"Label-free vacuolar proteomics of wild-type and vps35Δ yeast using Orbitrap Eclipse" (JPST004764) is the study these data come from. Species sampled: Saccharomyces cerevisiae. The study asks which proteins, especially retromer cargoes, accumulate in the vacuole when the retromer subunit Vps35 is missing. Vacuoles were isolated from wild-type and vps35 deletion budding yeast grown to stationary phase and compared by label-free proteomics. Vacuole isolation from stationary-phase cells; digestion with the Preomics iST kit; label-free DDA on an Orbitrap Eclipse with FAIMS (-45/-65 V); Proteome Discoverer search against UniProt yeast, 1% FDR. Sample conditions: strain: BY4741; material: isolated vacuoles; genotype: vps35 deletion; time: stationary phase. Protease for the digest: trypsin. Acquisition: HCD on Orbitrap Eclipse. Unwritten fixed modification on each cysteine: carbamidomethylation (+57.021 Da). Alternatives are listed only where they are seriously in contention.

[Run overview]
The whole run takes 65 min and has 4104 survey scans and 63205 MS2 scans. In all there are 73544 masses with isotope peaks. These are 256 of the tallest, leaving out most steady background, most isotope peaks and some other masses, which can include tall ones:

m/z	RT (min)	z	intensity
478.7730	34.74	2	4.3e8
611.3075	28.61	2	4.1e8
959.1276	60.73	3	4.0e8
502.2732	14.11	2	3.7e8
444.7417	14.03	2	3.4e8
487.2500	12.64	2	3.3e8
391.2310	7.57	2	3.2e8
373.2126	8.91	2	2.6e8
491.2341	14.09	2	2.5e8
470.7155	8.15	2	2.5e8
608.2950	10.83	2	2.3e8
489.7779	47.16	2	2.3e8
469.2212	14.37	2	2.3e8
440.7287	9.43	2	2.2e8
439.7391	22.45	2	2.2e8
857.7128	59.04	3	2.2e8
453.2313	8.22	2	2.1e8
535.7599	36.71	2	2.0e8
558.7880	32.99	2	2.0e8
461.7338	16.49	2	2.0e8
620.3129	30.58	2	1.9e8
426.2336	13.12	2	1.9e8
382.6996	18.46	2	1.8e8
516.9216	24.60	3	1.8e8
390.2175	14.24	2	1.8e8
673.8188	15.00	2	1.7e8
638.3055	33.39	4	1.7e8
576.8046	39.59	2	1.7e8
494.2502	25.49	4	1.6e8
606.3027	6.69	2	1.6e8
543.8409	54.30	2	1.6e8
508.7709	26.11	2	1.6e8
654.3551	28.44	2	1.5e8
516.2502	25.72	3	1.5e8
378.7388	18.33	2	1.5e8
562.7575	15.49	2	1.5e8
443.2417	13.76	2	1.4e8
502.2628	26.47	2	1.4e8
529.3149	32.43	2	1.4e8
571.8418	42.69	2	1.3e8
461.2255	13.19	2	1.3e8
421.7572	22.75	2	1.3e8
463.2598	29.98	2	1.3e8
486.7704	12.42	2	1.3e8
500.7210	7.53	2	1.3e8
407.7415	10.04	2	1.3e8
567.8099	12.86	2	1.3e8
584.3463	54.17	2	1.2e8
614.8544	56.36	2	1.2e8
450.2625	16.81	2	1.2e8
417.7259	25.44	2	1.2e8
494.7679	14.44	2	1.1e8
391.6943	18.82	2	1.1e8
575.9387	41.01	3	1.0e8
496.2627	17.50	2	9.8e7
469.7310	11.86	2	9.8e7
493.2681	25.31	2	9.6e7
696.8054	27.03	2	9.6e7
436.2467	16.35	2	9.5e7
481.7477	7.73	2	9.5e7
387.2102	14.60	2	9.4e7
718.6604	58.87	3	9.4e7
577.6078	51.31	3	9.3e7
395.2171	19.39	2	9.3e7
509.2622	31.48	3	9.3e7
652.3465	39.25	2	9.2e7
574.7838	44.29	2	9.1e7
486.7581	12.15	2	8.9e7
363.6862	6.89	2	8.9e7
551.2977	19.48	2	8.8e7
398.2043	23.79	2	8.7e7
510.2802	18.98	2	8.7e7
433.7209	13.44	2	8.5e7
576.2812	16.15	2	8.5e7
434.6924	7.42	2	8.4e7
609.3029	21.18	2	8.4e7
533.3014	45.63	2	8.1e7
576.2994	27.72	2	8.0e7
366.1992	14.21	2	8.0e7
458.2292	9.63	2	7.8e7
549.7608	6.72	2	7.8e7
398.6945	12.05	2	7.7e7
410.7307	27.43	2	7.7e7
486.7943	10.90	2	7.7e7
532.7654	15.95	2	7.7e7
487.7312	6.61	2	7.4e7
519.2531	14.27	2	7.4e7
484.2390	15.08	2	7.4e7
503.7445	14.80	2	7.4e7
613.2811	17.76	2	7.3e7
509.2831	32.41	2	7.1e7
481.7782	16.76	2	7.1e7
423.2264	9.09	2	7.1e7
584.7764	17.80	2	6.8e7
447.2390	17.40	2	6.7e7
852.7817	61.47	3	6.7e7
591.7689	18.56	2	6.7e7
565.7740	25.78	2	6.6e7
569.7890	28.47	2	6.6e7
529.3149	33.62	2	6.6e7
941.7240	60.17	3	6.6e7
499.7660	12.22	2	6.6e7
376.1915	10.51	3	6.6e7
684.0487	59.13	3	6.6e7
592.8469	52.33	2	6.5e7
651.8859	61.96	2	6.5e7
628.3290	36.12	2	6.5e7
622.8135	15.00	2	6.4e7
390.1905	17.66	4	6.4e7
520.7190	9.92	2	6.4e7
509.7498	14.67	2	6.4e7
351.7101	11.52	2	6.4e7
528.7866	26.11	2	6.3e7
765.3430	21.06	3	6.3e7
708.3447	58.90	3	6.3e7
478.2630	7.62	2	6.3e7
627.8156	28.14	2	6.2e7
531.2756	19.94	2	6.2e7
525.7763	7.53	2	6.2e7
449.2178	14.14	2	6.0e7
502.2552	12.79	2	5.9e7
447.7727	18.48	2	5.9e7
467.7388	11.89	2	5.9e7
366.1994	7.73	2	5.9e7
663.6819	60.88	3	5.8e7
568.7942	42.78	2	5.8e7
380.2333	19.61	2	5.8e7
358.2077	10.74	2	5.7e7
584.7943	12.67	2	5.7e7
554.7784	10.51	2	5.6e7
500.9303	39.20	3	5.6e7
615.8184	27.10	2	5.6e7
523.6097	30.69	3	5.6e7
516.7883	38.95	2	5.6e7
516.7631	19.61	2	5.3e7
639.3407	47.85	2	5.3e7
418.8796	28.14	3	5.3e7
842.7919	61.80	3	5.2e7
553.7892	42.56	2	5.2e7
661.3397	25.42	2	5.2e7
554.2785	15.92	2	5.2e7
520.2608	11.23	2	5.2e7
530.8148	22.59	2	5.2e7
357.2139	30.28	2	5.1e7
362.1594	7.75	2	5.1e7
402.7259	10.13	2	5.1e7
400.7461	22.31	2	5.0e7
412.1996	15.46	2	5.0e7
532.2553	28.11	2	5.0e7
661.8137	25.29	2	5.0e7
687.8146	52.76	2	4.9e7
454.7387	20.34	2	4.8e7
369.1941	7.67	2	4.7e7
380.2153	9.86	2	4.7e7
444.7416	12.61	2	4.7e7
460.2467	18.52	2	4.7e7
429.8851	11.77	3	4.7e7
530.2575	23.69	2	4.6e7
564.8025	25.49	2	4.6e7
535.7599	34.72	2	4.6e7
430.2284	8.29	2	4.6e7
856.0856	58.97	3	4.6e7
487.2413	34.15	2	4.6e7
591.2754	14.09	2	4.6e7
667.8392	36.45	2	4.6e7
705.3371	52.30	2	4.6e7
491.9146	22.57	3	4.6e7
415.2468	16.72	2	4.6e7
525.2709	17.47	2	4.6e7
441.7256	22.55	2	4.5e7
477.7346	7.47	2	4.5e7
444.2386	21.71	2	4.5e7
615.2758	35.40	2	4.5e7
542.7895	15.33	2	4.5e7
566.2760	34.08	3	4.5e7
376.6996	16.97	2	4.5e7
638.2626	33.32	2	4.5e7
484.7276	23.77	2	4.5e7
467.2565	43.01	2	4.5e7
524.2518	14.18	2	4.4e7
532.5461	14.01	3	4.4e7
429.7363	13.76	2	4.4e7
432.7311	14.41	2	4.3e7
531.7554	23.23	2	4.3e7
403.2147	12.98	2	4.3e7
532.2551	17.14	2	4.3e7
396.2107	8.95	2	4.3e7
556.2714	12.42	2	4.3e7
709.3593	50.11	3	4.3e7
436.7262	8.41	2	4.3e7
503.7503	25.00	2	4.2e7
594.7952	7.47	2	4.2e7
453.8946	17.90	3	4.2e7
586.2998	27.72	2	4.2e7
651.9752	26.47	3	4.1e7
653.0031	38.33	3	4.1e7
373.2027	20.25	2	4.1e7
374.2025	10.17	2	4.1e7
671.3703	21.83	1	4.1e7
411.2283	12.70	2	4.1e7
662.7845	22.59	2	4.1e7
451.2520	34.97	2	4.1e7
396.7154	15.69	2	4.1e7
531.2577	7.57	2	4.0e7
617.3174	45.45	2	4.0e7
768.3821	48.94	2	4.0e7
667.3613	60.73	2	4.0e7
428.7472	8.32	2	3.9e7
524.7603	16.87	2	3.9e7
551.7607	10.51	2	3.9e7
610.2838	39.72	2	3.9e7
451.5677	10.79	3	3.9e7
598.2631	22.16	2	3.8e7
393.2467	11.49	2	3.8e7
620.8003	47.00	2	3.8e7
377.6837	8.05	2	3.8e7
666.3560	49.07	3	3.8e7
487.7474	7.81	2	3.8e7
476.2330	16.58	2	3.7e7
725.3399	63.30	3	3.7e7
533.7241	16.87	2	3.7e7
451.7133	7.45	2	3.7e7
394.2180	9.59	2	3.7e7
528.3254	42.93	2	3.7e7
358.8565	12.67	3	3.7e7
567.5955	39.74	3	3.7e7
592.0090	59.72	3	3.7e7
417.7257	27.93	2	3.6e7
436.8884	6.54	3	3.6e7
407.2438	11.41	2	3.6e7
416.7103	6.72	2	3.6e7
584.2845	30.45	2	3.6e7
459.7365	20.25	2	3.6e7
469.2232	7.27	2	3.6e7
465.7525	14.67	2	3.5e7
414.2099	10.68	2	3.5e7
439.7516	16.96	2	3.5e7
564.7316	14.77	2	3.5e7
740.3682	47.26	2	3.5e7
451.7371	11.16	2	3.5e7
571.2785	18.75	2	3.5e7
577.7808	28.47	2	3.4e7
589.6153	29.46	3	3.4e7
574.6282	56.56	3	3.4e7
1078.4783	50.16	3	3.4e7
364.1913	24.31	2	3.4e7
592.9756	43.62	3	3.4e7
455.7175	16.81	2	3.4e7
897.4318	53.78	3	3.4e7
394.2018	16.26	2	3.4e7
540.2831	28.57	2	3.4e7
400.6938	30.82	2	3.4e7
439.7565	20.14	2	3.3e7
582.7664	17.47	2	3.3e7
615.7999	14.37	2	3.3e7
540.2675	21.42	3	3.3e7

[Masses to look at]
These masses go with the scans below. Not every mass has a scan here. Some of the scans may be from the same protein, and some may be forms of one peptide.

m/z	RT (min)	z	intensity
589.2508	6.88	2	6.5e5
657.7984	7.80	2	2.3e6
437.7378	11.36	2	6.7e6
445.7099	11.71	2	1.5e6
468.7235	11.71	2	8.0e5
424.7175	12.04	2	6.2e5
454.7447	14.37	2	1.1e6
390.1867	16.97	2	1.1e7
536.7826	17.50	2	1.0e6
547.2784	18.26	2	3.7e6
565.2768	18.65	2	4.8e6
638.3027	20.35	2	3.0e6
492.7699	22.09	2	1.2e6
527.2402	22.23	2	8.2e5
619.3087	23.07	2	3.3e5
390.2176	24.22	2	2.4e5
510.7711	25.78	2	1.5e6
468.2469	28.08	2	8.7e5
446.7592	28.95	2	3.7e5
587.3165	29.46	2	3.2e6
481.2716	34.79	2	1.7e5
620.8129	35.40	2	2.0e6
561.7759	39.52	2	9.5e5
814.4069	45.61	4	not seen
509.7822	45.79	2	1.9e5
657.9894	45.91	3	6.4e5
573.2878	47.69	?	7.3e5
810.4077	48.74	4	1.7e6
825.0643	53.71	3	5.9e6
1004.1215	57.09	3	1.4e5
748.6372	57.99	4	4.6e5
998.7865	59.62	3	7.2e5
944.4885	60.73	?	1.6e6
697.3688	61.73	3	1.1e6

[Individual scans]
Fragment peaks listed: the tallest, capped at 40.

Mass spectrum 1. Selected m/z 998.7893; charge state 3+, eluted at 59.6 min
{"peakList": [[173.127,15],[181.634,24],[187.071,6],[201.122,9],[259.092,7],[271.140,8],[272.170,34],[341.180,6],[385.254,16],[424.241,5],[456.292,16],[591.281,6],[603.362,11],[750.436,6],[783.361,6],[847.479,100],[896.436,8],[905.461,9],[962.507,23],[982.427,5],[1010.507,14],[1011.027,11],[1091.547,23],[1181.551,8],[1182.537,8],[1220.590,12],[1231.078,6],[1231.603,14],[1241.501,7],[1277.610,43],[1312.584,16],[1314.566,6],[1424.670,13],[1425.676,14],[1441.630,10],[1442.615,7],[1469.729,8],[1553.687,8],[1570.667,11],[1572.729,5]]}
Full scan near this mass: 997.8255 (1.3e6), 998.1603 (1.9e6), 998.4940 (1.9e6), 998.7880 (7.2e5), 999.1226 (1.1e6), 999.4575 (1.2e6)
Suggested sequence: SLSTEAGHINNGMEEFGEEDPFFALPR
P(correct): 99%
Other contenders: n/a
Protein: Transcriptional regulatory protein RXT2 (RXT2, P38255)
Fragment annotation: [(173.127, "a2"), (187.071, "GE internal"), (201.122, "b2"), (259.092, "EE internal"), (272.170, "y2"), (385.254, "y3"), (424.241, "y7(2+)"), (456.292, "y4"), (591.281, "b12(2+)"), (603.362, "y5"), (750.436, "y6"), (783.361, "b8"), (847.479, "y7"), (896.436, "b9"), (962.507, "y8"), (1091.547, "y9"), (1181.551, "b12"), (1220.590, "y10"), (1277.610, "y11"), (1312.584, "b13"), (1424.670, "y12"), (1425.676, "y12+i"), (1441.630, "b14"), (1570.667, "b15")]

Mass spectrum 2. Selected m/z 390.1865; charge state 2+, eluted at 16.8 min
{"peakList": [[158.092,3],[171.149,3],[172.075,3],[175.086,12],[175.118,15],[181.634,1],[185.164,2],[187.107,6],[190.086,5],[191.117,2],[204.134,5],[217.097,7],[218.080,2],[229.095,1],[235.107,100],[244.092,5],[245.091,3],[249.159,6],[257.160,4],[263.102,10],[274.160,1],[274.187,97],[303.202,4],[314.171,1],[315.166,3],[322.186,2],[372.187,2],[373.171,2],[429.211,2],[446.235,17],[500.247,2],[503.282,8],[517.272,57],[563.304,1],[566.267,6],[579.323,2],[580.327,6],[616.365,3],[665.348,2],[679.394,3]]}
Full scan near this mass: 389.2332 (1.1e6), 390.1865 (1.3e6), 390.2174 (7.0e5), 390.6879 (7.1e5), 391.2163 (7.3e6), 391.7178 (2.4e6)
Suggested sequence: DFAGDVR
P(correct): 95%
Other contenders: n/a
Protein: Endoplasmic reticulum vesicle protein 25 (ERV25, P54837)
Fragment annotation: [(158.092, "y1-NH3"), (175.118, "y1"), (235.107, "a2"), (244.092, "AGD internal"), (245.091, "b2-H2O"), (257.160, "y2-NH3"), (263.102, "b2"), (274.187, "y2"), (372.187, "y3-NH3"), (429.211, "y4-NH3"), (446.235, "y4"), (500.247, "y5-NH3"), (517.272, "y5")]

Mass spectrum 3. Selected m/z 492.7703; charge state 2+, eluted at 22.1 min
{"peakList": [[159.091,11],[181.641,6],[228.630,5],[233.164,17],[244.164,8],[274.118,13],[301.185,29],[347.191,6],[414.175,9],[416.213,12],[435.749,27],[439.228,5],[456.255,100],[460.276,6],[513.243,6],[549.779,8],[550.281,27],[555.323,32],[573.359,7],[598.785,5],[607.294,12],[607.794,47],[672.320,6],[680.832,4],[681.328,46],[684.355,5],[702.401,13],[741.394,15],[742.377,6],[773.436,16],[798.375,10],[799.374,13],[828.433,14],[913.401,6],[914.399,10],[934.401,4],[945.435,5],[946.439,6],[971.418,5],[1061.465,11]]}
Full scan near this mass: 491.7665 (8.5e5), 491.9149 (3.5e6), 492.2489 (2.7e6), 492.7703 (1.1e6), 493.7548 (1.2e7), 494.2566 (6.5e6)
Suggested sequence: GGPAEIIAEK
P(correct): 90%
Other contenders: n/a
Protein: Protein SLY1 (SLY1, P22213)
Fragment annotation: [(347.191, "y3"), (435.749, "y8(2+)"), (460.276, "y4"), (573.359, "y5"), (702.401, "y6"), (773.436, "y7")]

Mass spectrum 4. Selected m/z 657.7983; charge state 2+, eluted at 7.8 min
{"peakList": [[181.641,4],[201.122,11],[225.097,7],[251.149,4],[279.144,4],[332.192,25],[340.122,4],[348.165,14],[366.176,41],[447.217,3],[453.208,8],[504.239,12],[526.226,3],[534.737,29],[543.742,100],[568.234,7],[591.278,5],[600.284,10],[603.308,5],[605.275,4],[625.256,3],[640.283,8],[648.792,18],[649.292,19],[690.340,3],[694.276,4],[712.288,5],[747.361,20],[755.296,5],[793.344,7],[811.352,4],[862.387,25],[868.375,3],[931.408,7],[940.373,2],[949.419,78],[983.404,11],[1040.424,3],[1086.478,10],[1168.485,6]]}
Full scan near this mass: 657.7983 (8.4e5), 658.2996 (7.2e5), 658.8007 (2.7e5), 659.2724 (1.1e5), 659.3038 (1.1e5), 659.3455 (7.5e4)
Suggested sequence: DIHSDGSVGDGQK
P(correct): 99%
Other contenders: n/a
Protein: Endoplasmic reticulum vesicle protein 25 (ERV25, P54837)
Fragment annotation: [(201.122, "a2"), (225.097, "HS internal"), (251.149, "IH internal"), (332.192, "y3"), (340.122, "HSD internal"), (348.165, "b3-H2O"), (366.176, "b3"), (447.217, "y4"), (453.208, "b4"), (504.239, "y5"), (534.737, "y11-H2O(2+)"), (543.742, "y11(2+)"), (568.234, "b5"), (591.278, "y12-H2O(2+)"), (600.284, "y12(2+)"), (603.308, "y6"), (625.256, "b6"), (648.792, "prec-H2O(2+)"), (649.292, "prec-H2O(2+)+i"), (690.340, "y7"), (694.276, "b7-H2O"), (712.288, "b7"), (747.361, "y8"), (793.344, "b8-H2O"), (811.352, "b8"), (862.387, "y9"), (868.375, "b9"), (931.408, "y10-H2O"), (949.419, "y10"), (983.404, "b10"), (1040.424, "b11"), (1086.478, "y11"), (1168.485, "b12")]

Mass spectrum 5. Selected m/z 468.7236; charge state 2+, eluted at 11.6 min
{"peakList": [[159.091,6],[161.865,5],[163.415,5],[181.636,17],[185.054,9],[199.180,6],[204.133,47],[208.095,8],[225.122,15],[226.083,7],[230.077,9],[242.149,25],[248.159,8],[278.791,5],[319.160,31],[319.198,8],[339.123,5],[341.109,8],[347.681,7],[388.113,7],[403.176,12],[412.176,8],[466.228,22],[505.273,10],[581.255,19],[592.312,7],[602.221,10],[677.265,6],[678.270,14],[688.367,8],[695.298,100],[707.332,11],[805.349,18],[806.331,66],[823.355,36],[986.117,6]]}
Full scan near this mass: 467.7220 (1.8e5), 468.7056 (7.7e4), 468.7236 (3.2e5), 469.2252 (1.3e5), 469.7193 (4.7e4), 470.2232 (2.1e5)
Suggested sequence: IQNDFDGK
P(correct): 99%
Other contenders: n/a
Protein: Flavin carrier protein 2 (FLC2, P39719)
Fragment annotation: [(204.133, "y2"), (225.122, "b2-NH3"), (230.077, "ND internal"), (242.149, "b2"), (319.160, "y3"), (403.176, "y7-H2O(2+)"), (412.176, "y7(2+)"), (466.228, "y4"), (581.255, "y5"), (678.270, "y6-NH3"), (695.298, "y6"), (805.349, "y7-H2O"), (806.331, "y7-NH3"), (823.355, "y7")]

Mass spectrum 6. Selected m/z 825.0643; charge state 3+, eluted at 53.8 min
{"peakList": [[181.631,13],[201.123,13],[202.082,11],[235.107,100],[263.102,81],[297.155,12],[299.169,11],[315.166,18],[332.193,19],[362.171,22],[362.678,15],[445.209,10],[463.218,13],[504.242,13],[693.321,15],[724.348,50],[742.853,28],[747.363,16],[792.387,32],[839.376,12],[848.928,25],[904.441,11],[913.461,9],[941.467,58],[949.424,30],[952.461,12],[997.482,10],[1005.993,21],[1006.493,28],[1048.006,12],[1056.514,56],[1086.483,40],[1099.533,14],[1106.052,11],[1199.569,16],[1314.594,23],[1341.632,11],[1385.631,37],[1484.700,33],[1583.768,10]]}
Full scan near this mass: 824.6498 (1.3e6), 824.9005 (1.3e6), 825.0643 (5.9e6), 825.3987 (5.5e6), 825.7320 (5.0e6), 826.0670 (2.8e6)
Compared with scan 4, this peptide measures about 1158.59 Da heavier. The peaks in common include that scan's y3, y5, y8, y10 and y11.
Suggested sequence: DFVTEGQLVVADIHSDGSVGDGQK
P(correct): 99%
Other contenders: n/a
Protein: Endoplasmic reticulum vesicle protein 25 (ERV25, P54837)
Fragment annotation: [(201.123, "VT internal"), (235.107, "a2"), (263.102, "b2"), (299.169, "GQL internal"), (315.166, "y3-NH3"), (332.193, "y3"), (362.171, "b3"), (445.209, "b4-H2O"), (463.218, "b4"), (504.242, "y5"), (693.321, "y14(2+)"), (742.853, "y15(2+)"), (747.363, "y8"), (792.387, "y16(2+)"), (848.928, "y17(2+)"), (904.441, "y18-NH3(2+)"), (941.467, "y19(2+)"), (949.424, "y10"), (997.482, "y20-NH3(2+)"), (1005.993, "y20(2+)"), (1006.493, "y20(2+)+i"), (1048.006, "y21-NH3(2+)"), (1056.514, "y21(2+)"), (1086.483, "y11"), (1106.052, "y22(2+)"), (1199.569, "y12"), (1314.594, "y13"), (1385.631, "y14"), (1484.700, "y15"), (1583.768, "y16")]

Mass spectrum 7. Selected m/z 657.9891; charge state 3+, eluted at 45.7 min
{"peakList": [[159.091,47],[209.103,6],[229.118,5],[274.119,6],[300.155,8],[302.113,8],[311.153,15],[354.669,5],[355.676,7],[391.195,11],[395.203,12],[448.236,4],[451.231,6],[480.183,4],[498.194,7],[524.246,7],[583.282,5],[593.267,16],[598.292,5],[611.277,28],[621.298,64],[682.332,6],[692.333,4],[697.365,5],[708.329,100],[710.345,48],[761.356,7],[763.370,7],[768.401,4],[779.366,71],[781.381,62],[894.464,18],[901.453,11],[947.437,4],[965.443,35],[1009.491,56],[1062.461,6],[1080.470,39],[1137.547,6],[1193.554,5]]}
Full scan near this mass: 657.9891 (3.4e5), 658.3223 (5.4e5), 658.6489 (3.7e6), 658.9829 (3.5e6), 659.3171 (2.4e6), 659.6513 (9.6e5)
Suggested sequence: LHFDIAASTDPEQVCIR
P(correct): 40%
Other contenders: something unlisted [60%]
Protein: Endoplasmic reticulum vesicle protein 25 (ERV25, P54837), if the peptide is right
Fragment annotation: [(448.236, "y3"), (451.231, "y7(2+)"), (697.365, "b6"), (768.401, "b7"), (779.366, "y14-NH3(2+)"), (901.453, "y7")]

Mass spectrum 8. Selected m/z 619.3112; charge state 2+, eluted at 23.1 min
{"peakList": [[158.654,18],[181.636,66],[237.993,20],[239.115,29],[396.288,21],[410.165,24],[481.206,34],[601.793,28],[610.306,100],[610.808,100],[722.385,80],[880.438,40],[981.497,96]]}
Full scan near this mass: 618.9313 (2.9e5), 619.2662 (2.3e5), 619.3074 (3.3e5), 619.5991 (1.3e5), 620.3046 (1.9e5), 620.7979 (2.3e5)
Suggested sequence: QQTSAFTEGIR
P(correct): 90%
Other contenders: n/a
Protein: BEM1-interacting protein 1 (BOI1, P38041)
Fragment annotation: [(239.115, "b2-H2O"), (610.306, "prec-H2O(2+)"), (610.808, "prec-NH3(2+)"), (722.385, "y6"), (880.438, "y8"), (981.497, "y9")]

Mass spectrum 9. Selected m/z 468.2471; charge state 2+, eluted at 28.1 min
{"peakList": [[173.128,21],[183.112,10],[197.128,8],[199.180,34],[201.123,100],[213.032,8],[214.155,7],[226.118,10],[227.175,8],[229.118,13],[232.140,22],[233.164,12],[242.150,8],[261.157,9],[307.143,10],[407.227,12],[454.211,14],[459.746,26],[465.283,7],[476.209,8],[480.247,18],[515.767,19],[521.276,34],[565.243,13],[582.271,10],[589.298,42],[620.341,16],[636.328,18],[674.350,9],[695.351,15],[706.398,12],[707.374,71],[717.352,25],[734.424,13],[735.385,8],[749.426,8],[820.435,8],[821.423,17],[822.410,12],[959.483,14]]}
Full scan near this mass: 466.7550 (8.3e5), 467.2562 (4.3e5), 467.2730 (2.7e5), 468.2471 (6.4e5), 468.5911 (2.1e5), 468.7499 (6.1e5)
Suggested sequence: DLSVTCIK
P(correct): 60%
Other contenders: something unlisted [40%]
Protein: tRNA (guanine(26)-N(2))-dimethyltransferase, mitochondrial (TRM1, P15565), if the peptide is right
Fragment annotation: [(201.123, "a2"), (229.118, "b2"), (521.276, "y4"), (620.341, "y5"), (707.374, "y6")]

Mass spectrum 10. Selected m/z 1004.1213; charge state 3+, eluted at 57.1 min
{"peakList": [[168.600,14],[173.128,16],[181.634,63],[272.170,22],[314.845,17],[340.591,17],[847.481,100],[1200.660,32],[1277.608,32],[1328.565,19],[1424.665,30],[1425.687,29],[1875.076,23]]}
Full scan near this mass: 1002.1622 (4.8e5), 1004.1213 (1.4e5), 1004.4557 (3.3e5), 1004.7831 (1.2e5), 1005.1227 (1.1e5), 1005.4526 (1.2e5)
Against scan 1, this peptide measures about 16.00 Da heavier. The peaks in common include scan 1's y2, y7, y11 and y12. Moved by the same mass: scan 1's b13 to 1328.565.
Suggested sequence: SLSTEAGHINNGM[Oxidation]EEFGEEDPFFALPR
P(correct): 60%
Other contenders: something unlisted [40%]
Protein: Transcriptional regulatory protein RXT2 (RXT2, P38255), if the peptide is right
Fragment annotation: [(173.128, "a2"), (272.170, "y2"), (847.481, "y7"), (1277.608, "y11"), (1328.565, "b13"), (1424.665, "y12")]

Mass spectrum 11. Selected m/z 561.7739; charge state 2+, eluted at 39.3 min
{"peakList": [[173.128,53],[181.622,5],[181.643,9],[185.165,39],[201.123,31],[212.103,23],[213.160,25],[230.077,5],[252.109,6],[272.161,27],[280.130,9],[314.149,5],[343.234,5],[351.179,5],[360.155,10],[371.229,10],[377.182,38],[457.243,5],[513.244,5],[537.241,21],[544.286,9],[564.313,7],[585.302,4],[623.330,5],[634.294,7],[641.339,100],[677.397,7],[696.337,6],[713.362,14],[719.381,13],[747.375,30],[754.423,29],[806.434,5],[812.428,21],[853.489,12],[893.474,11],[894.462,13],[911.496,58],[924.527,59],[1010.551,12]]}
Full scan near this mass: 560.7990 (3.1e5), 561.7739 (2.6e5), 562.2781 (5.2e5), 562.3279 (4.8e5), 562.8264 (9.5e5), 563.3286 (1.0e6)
Suggested sequence: NDSELFELR
P(correct): 90%
Other contenders: n/a
Protein: Flavin carrier protein 2 (FLC2, P39719)
Fragment annotation: [(230.077, "b2"), (564.313, "y4"), (677.397, "y5"), (806.434, "y6"), (893.474, "y7")]

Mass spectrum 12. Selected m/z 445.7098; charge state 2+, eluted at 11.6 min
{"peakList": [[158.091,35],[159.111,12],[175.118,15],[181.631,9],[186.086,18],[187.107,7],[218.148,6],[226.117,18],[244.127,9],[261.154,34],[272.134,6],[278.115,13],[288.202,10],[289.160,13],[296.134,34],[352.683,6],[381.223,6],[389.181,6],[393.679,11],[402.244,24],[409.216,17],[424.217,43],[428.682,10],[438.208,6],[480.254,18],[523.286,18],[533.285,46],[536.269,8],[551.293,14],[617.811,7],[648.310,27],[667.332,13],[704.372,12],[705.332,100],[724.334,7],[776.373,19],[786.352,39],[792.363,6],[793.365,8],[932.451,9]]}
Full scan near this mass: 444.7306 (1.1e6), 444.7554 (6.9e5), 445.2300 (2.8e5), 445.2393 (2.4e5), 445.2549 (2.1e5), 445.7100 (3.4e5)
Suggested sequence: NAGDMINR
P(correct): 99%
Other contenders: n/a
Protein: ATP synthase subunit gamma, mitochondrial (ATP3, P38077)
Fragment annotation: [(158.091, "a2"), (175.118, "y1"), (186.086, "b2"), (272.134, "y2-NH3"), (289.160, "y2"), (402.244, "y3"), (533.285, "y4"), (648.310, "y5"), (705.332, "y6"), (776.373, "y7")]
Looks chimeric with: TGHIAADGSVYNK [z=3] - y2 261.154, b3 296.134, b4 409.216, y3 424.217, b5 480.254, y4 523.286, b6 551.293

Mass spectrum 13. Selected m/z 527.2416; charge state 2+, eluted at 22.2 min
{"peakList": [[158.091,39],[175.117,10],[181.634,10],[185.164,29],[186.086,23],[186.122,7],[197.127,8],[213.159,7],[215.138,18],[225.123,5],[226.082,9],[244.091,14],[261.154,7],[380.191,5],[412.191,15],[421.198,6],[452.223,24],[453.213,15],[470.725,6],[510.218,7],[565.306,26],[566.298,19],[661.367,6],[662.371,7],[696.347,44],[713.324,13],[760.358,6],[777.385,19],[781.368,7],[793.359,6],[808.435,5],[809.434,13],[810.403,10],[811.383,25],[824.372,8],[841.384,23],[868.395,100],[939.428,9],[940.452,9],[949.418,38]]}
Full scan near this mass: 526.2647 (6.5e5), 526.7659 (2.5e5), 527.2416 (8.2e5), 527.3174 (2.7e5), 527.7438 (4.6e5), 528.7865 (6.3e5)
Relative to scan 12, this peptide measures about 163.06 Da heavier. The peaks in common include that scan's b2. Moved by the same mass: scan 12's y2 to 452.223 (y3 here), y3 to 565.306 (y4 here), y4 to 696.347 (y5 here), y6 to 868.395 (y7 here), y7 to 939.428 (y8 here).
Suggested sequence: NAGDMINRY
P(correct): 99%
Other contenders: n/a
Protein: ATP synthase subunit gamma, mitochondrial (ATP3, P38077)
Fragment annotation: [(158.091, "a2"), (186.086, "b2"), (226.082, "b3-NH3"), (244.091, "AGD internal"), (452.223, "y3"), (565.306, "y4"), (696.347, "y5"), (793.359, "y6-H2O"), (868.395, "y7"), (939.428, "y8")]

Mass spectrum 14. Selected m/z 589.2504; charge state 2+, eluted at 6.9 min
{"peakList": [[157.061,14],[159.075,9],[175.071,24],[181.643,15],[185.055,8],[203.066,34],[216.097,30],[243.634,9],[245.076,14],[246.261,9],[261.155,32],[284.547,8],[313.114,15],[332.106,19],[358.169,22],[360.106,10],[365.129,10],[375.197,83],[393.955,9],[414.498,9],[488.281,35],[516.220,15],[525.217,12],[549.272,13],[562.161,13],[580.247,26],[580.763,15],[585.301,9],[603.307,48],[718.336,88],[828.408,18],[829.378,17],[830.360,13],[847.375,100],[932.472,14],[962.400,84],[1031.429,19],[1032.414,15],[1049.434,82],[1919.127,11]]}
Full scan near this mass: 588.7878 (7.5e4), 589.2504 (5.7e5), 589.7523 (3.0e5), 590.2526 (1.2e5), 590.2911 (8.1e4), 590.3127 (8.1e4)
Suggested sequence: GASDEDDINNK
P(correct): 99%
Other contenders: n/a
Protein: Transcriptional regulatory protein RXT2 (RXT2, P38255)
Fragment annotation: [(159.075, "AS internal"), (175.071, "SD-CO internal"), (185.055, "SD-H2O internal"), (203.066, "SD internal"), (216.097, "b3"), (245.076, "DE internal"), (261.155, "y2"), (313.114, "b4-H2O"), (332.106, "SDE internal"), (358.169, "y3-NH3"), (375.197, "y3"), (488.281, "y4"), (516.220, "y9-H2O(2+)"), (525.217, "y9(2+)"), (580.247, "prec-H2O(2+)"), (585.301, "y5-H2O"), (603.307, "y5"), (718.336, "y6"), (847.375, "y7"), (962.400, "y8"), (1031.429, "y9-H2O"), (1032.414, "y9-NH3"), (1049.434, "y9")]

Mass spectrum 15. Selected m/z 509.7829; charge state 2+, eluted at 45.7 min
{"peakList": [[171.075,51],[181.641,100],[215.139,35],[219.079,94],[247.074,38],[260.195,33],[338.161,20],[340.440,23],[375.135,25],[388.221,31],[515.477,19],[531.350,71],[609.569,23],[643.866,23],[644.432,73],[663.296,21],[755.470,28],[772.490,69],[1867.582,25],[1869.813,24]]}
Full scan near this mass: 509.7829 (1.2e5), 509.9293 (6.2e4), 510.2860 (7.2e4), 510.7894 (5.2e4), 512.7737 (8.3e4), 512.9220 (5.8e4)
Suggested sequence: DMQISAILK
P(correct): 99%
Other contenders: n/a
Protein: Protein SLY1 (SLY1, P22213)
Fragment annotation: [(219.079, "a2"), (247.074, "b2"), (260.195, "y2"), (375.135, "b3"), (531.350, "y5"), (644.432, "y6"), (755.470, "y7-NH3"), (772.490, "y7")]

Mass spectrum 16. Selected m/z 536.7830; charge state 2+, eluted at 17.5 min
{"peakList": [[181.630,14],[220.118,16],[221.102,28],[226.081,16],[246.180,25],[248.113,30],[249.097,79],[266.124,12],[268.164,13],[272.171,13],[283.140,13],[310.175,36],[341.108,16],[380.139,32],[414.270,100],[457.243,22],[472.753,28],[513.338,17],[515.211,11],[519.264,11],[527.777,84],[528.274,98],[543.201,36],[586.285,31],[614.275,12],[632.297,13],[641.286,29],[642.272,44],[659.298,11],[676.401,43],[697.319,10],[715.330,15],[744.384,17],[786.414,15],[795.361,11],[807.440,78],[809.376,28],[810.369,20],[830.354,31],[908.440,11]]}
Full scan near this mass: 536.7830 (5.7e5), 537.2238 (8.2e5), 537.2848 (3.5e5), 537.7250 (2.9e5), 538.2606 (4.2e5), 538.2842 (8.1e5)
Suggested sequence: QHMYVPAVK
P(correct): 99%
Other contenders: n/a
Protein: Cell membrane protein YLR413W (YLR413W, Q06689)
Fragment annotation: [(246.180, "y2"), (248.113, "b2-H2O"), (249.097, "b2-NH3"), (266.124, "b2"), (268.164, "VPA internal"), (380.139, "b3-NH3"), (414.270, "y4"), (472.753, "y8(2+)"), (513.338, "y5"), (527.777, "prec-H2O(2+)"), (528.274, "prec-NH3(2+)"), (543.201, "b4-NH3"), (641.286, "b5-H2O"), (642.272, "b5-NH3"), (659.298, "b5"), (676.401, "y6"), (807.440, "y7"), (809.376, "b7-H2O"), (908.440, "b8-H2O")]
Looks chimeric with: ENDEEFYK [z=2] - y2 310.175, y3 457.243, y4 586.285, y5 715.330, y6 830.354

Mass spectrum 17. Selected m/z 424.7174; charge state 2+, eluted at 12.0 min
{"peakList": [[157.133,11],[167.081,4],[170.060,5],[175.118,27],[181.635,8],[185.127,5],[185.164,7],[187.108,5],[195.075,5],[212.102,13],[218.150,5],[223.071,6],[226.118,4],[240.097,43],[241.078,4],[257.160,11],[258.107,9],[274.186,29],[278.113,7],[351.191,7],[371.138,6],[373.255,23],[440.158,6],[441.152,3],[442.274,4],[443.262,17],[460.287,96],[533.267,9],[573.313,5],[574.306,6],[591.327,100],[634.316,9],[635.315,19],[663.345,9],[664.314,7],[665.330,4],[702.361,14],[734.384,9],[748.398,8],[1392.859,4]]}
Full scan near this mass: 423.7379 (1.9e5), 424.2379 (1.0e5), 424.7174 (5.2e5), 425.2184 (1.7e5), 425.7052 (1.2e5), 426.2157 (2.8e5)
Suggested sequence: EQMSVVR
P(correct): 99%
Other contenders: n/a
Protein: Transcriptional regulatory protein RXT2 (RXT2, P38255)
Fragment annotation: [(175.118, "y1"), (187.108, "SV internal"), (240.097, "b2-H2O"), (241.078, "b2-NH3"), (257.160, "y2-NH3"), (258.107, "b2"), (274.186, "y2"), (351.191, "y6-H2O(2+)"), (371.138, "b3-H2O"), (373.255, "y3"), (442.274, "y4-H2O"), (443.262, "y4-NH3"), (460.287, "y4"), (573.313, "y5-H2O"), (574.306, "y5-NH3"), (591.327, "y5"), (702.361, "y6-NH3")]

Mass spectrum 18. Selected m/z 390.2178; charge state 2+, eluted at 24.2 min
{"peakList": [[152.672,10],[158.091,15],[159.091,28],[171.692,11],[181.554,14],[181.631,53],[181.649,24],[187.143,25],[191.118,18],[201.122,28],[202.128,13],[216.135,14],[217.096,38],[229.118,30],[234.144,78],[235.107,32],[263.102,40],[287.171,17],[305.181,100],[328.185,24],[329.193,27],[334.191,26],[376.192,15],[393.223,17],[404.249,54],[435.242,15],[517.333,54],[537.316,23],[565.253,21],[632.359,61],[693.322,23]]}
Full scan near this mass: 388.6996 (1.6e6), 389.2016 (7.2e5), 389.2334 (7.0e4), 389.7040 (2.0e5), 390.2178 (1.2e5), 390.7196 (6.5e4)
Suggested sequence: FDLVASK
P(correct): 99%
Other contenders: n/a
Protein: Large ribosomal subunit protein mL46 (MRPL17, P36528)
Fragment annotation: [(201.122, "DL-CO internal"), (216.135, "y2-H2O"), (229.118, "DL internal"), (234.144, "y2"), (235.107, "a2"), (263.102, "b2"), (287.171, "y3-H2O"), (305.181, "y3"), (328.185, "DLV internal"), (404.249, "y4"), (517.333, "y5"), (632.359, "y6")]

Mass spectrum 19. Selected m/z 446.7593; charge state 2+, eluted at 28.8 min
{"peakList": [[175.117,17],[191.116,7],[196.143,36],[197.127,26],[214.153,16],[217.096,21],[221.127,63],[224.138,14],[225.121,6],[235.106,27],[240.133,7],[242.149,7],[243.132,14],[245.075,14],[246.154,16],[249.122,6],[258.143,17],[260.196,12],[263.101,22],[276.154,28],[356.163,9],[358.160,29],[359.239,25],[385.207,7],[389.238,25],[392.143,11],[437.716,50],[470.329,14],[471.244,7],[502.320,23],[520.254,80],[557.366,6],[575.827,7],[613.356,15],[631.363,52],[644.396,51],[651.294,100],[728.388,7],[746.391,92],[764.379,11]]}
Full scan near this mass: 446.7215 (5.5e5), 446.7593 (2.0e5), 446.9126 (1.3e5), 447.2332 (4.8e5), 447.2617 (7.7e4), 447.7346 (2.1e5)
Suggested sequence: TFSSPILK
P(correct): 95%
Other contenders: n/a
Protein: Transcriptional regulatory protein RXT2 (RXT2, P38255)
Fragment annotation: [(221.127, "a2"), (249.122, "b2"), (260.196, "y2"), (470.329, "y4"), (557.366, "y5"), (644.396, "y6"), (728.388, "b7-H2O")]

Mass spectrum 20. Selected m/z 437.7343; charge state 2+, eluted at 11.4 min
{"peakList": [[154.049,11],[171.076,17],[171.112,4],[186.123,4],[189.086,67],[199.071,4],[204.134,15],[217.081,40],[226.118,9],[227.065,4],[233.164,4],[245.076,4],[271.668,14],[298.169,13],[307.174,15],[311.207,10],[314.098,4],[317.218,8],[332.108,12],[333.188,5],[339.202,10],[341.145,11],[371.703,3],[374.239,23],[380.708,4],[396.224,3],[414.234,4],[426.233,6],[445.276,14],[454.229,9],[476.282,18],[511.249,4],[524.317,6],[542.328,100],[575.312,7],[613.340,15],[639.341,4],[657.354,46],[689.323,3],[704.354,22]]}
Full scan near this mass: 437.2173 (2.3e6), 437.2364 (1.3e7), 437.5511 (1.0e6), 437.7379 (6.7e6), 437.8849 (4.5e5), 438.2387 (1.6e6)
Suggested sequence: AVEEIASR
P(correct): 90%
Other contenders: n/a
Protein: Protein SLY1 (SLY1, P22213)
Fragment annotation: [(171.112, "b2"), (333.188, "y3"), (575.312, "y5"), (704.354, "y6")]
Looks chimeric with: SEDPAGLGK [z=2] - y2 204.134, b2 217.081, y3 317.218, b3 332.108, y4 374.239, y5 445.276, y6 542.328, y7 657.354

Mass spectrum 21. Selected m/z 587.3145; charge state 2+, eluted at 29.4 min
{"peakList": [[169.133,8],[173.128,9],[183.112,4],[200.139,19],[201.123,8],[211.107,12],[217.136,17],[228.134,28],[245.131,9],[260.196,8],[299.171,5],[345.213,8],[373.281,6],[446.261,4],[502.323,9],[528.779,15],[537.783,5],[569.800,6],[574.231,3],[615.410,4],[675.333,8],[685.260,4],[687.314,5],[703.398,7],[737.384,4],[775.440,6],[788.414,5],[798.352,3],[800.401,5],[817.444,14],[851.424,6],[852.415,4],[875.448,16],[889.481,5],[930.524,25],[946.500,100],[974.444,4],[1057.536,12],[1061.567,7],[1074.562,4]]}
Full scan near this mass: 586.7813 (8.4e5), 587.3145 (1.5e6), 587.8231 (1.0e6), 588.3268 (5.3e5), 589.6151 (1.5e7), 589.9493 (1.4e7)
Suggested sequence: VQGNCIEILK
P(correct): 99%
Other contenders: n/a
Protein: Squalene epoxidase ERG1 (ERG1, P32476)
Fragment annotation: [(200.139, "a2"), (211.107, "b2-NH3"), (228.134, "b2"), (260.196, "y2"), (373.281, "y3"), (502.323, "y4"), (528.779, "y9-H2O(2+)"), (537.783, "y9(2+)"), (615.410, "y5"), (775.440, "y6"), (889.481, "y7"), (946.500, "y8"), (1057.536, "y9-NH3"), (1074.562, "y9")]

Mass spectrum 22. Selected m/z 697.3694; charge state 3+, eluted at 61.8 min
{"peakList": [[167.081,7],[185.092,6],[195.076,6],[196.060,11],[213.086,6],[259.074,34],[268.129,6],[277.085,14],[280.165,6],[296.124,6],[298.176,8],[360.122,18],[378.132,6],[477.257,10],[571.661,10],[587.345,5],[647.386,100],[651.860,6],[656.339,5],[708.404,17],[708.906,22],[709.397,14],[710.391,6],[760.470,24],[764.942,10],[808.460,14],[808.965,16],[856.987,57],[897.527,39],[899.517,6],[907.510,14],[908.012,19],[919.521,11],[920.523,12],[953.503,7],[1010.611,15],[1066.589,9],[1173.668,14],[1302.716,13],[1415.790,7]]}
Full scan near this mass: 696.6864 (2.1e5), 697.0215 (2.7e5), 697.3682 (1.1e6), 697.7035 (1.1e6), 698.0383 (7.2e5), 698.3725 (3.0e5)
Suggested sequence: EM[Oxidation]TPSILEYLHIPVIYR
P(correct): 99%
Other contenders: n/a
Protein: Cell membrane protein YLR413W (YLR413W, Q06689)
Fragment annotation: [(167.081, "PS-H2O internal"), (185.092, "PS internal"), (213.086, "b2-CH4SO"), (259.074, "b2-H2O"), (277.085, "b2"), (280.165, "PSI-H2O internal"), (298.176, "PSI internal"), (360.122, "b3-H2O"), (378.132, "b3"), (571.661, "y14(3+)"), (587.345, "y9(2+)"), (647.386, "y5"), (651.860, "y10(2+)"), (708.404, "y11(2+)"), (708.906, "y11(2+)+i"), (760.470, "y6"), (764.942, "y12(2+)"), (808.460, "y13(2+)"), (808.965, "y13(2+)+i"), (856.987, "y14(2+)"), (897.527, "y7"), (907.510, "y15(2+)"), (908.012, "y15(2+)+i"), (1010.611, "y8"), (1173.668, "y9"), (1302.716, "y10"), (1415.790, "y11")]

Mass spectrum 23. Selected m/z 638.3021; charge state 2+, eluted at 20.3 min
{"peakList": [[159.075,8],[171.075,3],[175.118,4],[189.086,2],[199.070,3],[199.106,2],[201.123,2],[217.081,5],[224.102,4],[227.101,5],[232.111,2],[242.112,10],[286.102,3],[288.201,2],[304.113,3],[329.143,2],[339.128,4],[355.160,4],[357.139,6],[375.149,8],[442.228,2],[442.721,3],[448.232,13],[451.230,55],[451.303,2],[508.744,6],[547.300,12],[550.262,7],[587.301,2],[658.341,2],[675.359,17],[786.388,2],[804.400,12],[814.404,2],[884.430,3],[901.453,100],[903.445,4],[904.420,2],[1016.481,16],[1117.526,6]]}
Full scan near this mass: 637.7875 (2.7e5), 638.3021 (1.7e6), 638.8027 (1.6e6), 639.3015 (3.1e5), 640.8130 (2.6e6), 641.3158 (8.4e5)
Suggested sequence: ASTDPEQVCIR
P(correct): 99%
Other contenders: n/a
Protein: Endoplasmic reticulum vesicle protein 25 (ERV25, P54837)
Fragment annotation: [(159.075, "b2"), (171.075, "ST-H2O internal"), (175.118, "y1"), (189.086, "ST internal"), (199.070, "TD-H2O internal"), (199.106, "PE-CO internal"), (217.081, "TD internal"), (227.101, "PE internal"), (242.112, "b3-H2O"), (286.102, "STD-H2O internal"), (288.201, "y2"), (304.113, "STD internal"), (355.160, "PEQ internal"), (357.139, "b4-H2O"), (375.149, "b4"), (442.228, "y7-H2O(2+)"), (442.721, "y7-NH3(2+)"), (448.232, "y3"), (451.230, "y7(2+)"), (508.744, "y8(2+)"), (547.300, "y4"), (550.262, "y9-H2O(2+)"), (675.359, "y5"), (786.388, "y6-H2O"), (804.400, "y6"), (884.430, "y7-NH3"), (901.453, "y7"), (1016.481, "y8"), (1117.526, "y9")]

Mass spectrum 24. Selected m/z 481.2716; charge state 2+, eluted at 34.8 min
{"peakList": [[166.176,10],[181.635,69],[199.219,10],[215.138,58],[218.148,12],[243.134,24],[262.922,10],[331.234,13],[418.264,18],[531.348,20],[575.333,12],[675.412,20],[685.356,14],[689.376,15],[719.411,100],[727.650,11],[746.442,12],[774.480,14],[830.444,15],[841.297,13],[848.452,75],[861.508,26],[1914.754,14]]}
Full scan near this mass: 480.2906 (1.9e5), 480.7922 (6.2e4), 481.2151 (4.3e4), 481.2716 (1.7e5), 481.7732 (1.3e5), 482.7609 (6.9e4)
Suggested sequence: IEGMLSLAK
P(correct): 99%
Other contenders: n/a
Protein: tRNA (guanine(26)-N(2))-dimethyltransferase, mitochondrial (TRM1, P15565)
Fragment annotation: [(215.138, "a2"), (218.148, "y2"), (243.134, "b2"), (331.234, "y3"), (418.264, "y4"), (531.348, "y5"), (719.411, "y7"), (830.444, "y8-H2O"), (848.452, "y8")]

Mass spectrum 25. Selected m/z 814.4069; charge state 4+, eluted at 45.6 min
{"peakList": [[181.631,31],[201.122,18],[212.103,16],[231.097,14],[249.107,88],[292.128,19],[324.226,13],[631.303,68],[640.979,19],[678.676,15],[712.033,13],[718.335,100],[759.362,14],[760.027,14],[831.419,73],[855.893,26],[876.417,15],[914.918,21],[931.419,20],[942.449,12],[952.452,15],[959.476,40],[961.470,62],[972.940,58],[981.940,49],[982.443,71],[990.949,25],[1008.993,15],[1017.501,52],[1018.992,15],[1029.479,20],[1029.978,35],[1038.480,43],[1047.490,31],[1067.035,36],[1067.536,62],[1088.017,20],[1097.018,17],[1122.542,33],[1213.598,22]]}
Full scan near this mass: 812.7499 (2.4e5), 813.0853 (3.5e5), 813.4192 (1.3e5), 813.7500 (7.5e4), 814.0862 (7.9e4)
Suggested sequence: NPAPMHGHVILGSDHM[Oxidation]PILVYQISPEETR
P(correct): 50%
Other contenders: NPAPM[Oxidation]HGHVILGSDHMPILVYQISPEETR [40%]
Protein: Squalene epoxidase ERG1 (ERG1, P32476)
Fragment annotation (best match): [(212.103, "b2"), (324.226, "PIL internal"), (631.303, "y5"), (640.979, "b18(3+)"), (678.676, "b19(3+)"), (718.335, "y6"), (831.419, "y7"), (855.893, "b16(2+)"), (942.449, "y8-NH3"), (952.452, "b18-NH3(2+)"), (959.476, "y8"), (1008.993, "b19-NH3(2+)"), (1017.501, "b19(2+)"), (1067.035, "b20(2+)"), (1067.536, "b20(2+)+i"), (1122.542, "y9")]

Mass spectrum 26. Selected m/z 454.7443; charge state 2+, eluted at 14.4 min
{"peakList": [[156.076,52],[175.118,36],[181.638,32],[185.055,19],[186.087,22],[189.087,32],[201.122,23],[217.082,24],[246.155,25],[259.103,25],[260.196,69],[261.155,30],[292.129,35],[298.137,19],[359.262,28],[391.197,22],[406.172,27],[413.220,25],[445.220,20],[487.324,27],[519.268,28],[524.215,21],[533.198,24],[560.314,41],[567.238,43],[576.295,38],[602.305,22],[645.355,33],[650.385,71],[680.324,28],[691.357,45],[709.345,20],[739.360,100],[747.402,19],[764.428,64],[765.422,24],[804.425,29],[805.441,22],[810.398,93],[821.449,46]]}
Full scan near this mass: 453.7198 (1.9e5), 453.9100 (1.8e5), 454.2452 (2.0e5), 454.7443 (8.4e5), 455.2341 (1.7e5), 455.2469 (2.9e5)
Suggested sequence: SGNYQVLK
P(correct): 99%
Other contenders: n/a
Protein: Transcriptional regulatory protein RXT2 (RXT2, P38255)
Fragment annotation: [(259.103, "b3"), (260.196, "y2"), (359.262, "y3"), (391.197, "YQV internal"), (406.172, "NYQ internal"), (487.324, "y4"), (533.198, "b5-NH3"), (650.385, "y5"), (747.402, "y6-NH3"), (764.428, "y6"), (804.425, "y7-NH3"), (821.449, "y7")]

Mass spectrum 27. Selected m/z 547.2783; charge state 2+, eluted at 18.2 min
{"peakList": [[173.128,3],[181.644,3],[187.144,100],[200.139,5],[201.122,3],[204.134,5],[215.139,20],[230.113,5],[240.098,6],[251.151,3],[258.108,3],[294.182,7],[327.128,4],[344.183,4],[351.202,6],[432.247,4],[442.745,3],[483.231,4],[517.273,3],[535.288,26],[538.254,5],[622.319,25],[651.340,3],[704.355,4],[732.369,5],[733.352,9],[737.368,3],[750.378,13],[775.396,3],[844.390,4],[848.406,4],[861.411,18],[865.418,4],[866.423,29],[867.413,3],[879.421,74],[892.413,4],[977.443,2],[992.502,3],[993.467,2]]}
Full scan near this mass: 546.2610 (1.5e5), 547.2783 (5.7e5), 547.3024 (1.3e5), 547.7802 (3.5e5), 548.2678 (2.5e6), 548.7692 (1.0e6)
Suggested sequence: TIEQSPSFGK
P(correct): 99%
Other contenders: n/a
Protein: ATP synthase subunit gamma, mitochondrial (ATP3, P38077)
Fragment annotation: [(187.144, "a2"), (204.134, "y2"), (215.139, "b2"), (230.113, "EQ-CO internal"), (240.098, "EQ-H2O internal"), (258.108, "EQ internal"), (344.183, "b3"), (351.202, "y3"), (517.273, "y5-H2O"), (535.288, "y5"), (622.319, "y6"), (732.369, "y7-H2O"), (733.352, "y7-NH3"), (750.378, "y7"), (861.411, "y8-H2O"), (879.421, "y8"), (992.502, "y9")]

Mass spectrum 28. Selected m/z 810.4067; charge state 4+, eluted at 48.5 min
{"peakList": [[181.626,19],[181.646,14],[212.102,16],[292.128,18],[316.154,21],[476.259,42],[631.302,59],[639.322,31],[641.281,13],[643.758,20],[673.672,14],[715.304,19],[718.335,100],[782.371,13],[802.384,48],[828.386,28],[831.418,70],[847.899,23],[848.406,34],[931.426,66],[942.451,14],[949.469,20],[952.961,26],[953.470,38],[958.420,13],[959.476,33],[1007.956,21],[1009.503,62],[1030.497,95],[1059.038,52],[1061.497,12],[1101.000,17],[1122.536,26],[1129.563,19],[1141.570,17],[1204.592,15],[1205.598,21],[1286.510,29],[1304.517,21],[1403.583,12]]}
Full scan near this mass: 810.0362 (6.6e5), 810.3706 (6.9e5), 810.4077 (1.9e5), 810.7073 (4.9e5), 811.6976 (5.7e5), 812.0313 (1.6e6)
Suggested sequence: NPAPMHGHVILGSDHMPILVYQISPEETR
P(correct): 90%
Other contenders: n/a
Protein: Squalene epoxidase ERG1 (ERG1, P32476)
Fragment annotation: [(212.102, "b2"), (292.128, "YQ internal"), (316.154, "y5(2+)"), (631.302, "y5"), (718.335, "y6"), (782.371, "b15(2+)"), (831.418, "y7"), (847.899, "b16(2+)"), (848.406, "b16(2+)+i"), (942.451, "y8-NH3"), (952.961, "b18(2+)"), (953.470, "b18(2+)+i"), (959.476, "y8"), (1009.503, "b19(2+)"), (1059.038, "b20(2+)"), (1122.536, "y9"), (1204.592, "b22(2+)")]

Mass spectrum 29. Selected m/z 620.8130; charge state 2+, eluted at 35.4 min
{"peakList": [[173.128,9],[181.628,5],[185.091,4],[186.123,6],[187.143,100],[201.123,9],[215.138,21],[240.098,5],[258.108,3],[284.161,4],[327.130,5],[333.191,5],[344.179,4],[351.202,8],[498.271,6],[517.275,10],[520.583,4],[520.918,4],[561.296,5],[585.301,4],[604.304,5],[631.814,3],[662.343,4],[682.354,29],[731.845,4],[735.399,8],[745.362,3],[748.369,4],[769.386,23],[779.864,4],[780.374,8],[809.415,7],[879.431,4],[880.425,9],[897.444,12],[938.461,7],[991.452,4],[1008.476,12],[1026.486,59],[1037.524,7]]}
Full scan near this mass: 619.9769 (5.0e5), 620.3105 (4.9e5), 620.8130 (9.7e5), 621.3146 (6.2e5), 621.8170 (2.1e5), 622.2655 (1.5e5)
Relative to scan 27, this peptide measures about 147.07 Da heavier. The peaks in common include that scan's b2 and b3. Moved by the same mass: that scan's y2 to 351.202 (y3 here), y3 to 498.271 (y4 here), y5 to 682.354 (y6 here), y6 to 769.386 (y7 here), y7 to 897.444 (y8 here).
Suggested sequence: TIEQSPSFGKF
P(correct): 99%
Other contenders: n/a
Protein: ATP synthase subunit gamma, mitochondrial (ATP3, P38077)
Fragment annotation: [(185.091, "SP internal"), (186.123, "GK internal"), (187.143, "a2"), (215.138, "b2"), (240.098, "EQ-H2O internal"), (258.108, "EQ internal"), (333.191, "y3-H2O"), (344.179, "b3"), (351.202, "y3"), (498.271, "y4"), (517.275, "PSFGK internal"), (585.301, "y5"), (682.354, "y6"), (769.386, "y7"), (879.431, "y8-H2O"), (880.425, "y8-NH3"), (897.444, "y8"), (1008.476, "y9-H2O"), (1026.486, "y9")]

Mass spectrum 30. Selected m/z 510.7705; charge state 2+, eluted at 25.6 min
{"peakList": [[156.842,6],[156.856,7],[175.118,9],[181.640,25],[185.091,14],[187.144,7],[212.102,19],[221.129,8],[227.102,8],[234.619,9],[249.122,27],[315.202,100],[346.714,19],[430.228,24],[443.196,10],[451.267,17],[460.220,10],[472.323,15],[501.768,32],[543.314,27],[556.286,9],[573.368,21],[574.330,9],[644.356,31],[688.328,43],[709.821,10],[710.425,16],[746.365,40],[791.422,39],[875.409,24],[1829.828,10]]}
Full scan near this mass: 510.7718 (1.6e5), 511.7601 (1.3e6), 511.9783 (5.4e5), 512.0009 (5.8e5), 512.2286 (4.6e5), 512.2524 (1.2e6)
Suggested sequence: QTFTIDPAK
P(correct): 99%
Other contenders: n/a
Protein: BEM1-interacting protein 1 (BOI1, P38041)
Fragment annotation: [(212.102, "b2-H2O"), (221.129, "TF-CO internal"), (249.122, "TF internal"), (315.202, "y3"), (430.228, "y4"), (460.220, "b4-H2O"), (501.768, "prec-H2O(2+)"), (543.314, "y5"), (644.356, "y6"), (688.328, "b6-H2O"), (791.422, "y7")]

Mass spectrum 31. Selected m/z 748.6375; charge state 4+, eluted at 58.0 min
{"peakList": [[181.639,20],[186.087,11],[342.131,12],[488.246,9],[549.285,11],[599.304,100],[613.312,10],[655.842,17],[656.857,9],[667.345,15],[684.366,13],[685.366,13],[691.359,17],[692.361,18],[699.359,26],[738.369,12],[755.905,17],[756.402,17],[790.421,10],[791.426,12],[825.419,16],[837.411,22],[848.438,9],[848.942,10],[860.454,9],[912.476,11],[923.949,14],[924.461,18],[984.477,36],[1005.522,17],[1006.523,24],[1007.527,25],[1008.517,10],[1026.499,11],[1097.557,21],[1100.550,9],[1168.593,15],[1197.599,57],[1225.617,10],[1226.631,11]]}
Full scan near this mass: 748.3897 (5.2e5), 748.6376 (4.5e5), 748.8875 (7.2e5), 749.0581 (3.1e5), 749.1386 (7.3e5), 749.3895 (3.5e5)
Suggested sequence: AALETHDVFLAGAGQLSLPFQSHIESPR
P(correct): 99%
Other contenders: n/a
Protein: Chromatin structure-remodeling complex protein RSC14 (LDB7, P38210)
Fragment annotation: [(186.087, "GQ internal"), (488.246, "y4"), (549.285, "b10(2+)"), (599.304, "y10(2+)"), (613.312, "b12(2+)"), (655.842, "y11(2+)"), (699.359, "y12(2+)"), (755.905, "y13(2+)"), (756.402, "y13(2+)+i"), (790.421, "y22(3+)"), (825.419, "y7"), (837.411, "b8"), (848.438, "y15(2+)"), (848.942, "y15(2+)+i"), (912.476, "y17(2+)"), (984.477, "b9"), (1097.557, "b10"), (1100.550, "y9"), (1168.593, "b11"), (1197.599, "y10"), (1225.617, "b12")]

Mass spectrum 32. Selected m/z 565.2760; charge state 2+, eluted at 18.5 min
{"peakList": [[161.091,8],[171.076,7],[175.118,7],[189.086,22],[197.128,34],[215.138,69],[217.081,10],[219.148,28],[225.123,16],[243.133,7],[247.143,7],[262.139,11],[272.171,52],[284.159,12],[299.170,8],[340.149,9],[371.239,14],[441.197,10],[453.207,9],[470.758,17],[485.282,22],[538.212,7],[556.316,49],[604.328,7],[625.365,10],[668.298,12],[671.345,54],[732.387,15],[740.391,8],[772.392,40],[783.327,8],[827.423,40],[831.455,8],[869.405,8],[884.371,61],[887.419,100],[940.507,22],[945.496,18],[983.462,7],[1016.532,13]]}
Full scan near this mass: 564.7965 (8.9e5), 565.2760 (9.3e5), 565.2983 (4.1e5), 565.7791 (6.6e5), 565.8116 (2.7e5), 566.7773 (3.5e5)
Suggested sequence: EIDTDANVPR
P(correct): 99%
Other contenders: n/a
Protein: ATP synthase subunit gamma, mitochondrial (ATP3, P38077)
Fragment annotation: [(175.118, "y1"), (189.086, "DT-CO internal"), (197.128, "VP internal"), (215.138, "a2"), (217.081, "DT internal"), (225.123, "b2-H2O"), (243.133, "b2"), (272.171, "y2"), (340.149, "b3-H2O"), (371.239, "y3"), (441.197, "b4-H2O"), (485.282, "y4"), (556.316, "y5"), (671.345, "y6"), (772.392, "y7"), (869.405, "y8-H2O"), (887.419, "y8")]

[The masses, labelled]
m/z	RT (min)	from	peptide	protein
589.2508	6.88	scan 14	GASDEDDINNK	RXT2
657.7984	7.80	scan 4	DIHSDGSVGDGQK	ERV25
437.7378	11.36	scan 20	AVEEIASR	SLY1
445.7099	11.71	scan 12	NAGDMINR	ATP3
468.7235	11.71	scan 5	IQNDFDGK	FLC2
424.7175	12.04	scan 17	EQMSVVR	RXT2
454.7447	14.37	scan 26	SGNYQVLK	RXT2
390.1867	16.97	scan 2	DFAGDVR	ERV25
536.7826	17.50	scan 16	QHMYVPAVK	YLR413W
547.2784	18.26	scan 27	TIEQSPSFGK	ATP3
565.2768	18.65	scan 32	EIDTDANVPR	ATP3
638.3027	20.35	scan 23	ASTDPEQVCIR	ERV25
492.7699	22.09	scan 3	GGPAEIIAEK	SLY1
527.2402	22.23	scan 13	NAGDMINRY	ATP3
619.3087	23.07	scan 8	QQTSAFTEGIR	BOI1
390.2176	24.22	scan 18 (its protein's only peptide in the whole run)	FDLVASK	MRPL17 (rests on one peptide)
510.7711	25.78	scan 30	QTFTIDPAK	BOI1
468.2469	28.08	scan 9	DLSVTCIK (uncertain)	TRM1, if the peptide is right
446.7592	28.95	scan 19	TFSSPILK	RXT2
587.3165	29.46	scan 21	VQGNCIEILK	ERG1
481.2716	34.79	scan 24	IEGMLSLAK	TRM1
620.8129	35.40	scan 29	TIEQSPSFGKF	ATP3
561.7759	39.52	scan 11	NDSELFELR	FLC2
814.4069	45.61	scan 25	NPAPMHGHVILGSDHM[Oxidation]PILVYQISPEETR (site uncertain)	ERG1
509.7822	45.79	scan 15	DMQISAILK	SLY1
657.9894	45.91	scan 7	LHFDIAASTDPEQVCIR (only a guess)	ERV25, if the peptide is right
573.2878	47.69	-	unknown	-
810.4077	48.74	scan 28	NPAPMHGHVILGSDHMPILVYQISPEETR	ERG1
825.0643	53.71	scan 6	DFVTEGQLVVADIHSDGSVGDGQK	ERV25
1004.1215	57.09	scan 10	SLSTEAGHINNGM[Oxidation]EEFGEEDPFFALPR (uncertain)	RXT2, if the peptide is right
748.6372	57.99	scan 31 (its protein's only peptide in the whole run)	AALETHDVFLAGAGQLSLPFQSHIESPR	LDB7 (rests on one peptide)
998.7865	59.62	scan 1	SLSTEAGHINNGMEEFGEEDPFFALPR	RXT2
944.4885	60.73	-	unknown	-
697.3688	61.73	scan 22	EM[Oxidation]TPSILEYLHIPVIYR	YLR413W

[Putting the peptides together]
- Scans 1, 14, 17, 19 and 26: 5 peptides of Transcriptional regulatory protein RXT2 (RXT2, P38255). These scans cover residues 38-45, 184-191, 204-210, 247-257 and 267-293 of its 430 residues. Scan 10 may belong here too.
- Scans 2, 4, 6 and 23: 4 peptides of Endoplasmic reticulum vesicle protein 25 (ERV25, P54837). These scans cover residues 27-61 and 79-85 of its 211 residues. Scan 7 may belong here too.
- Scans 3, 15 and 20: 3 peptides of Protein SLY1 (SLY1, P22213). These scans cover residues 2-9, 16-24 and 221-230 of its 666 residues.
- Scans 5 and 11: 2 peptides of Flavin carrier protein 2 (FLC2, P39719). These scans cover residues 631-638 and 641-649 of its 783 residues.
- Scans 8 and 30: 2 peptides of BEM1-interacting protein 1 (BOI1, P38041). These scans cover residues 609-617 and 756-766 of its 980 residues.
- Scans 12, 13, 27, 29 and 32: 5 peptides of ATP synthase subunit gamma, mitochondrial (ATP3, P38077). These scans cover residues 220-240 and 276-284 of its 311 residues.
- Scans 16 and 22: 2 peptides of Cell membrane protein YLR413W (YLR413W, Q06689). These scans cover residues 440-456 and 522-530 of its 675 residues.
- Scans 21, 25 and 28: 2 peptides of Squalene epoxidase ERG1 (ERG1, P32476). These scans cover residues 170-179 and 241-269 of its 496 residues.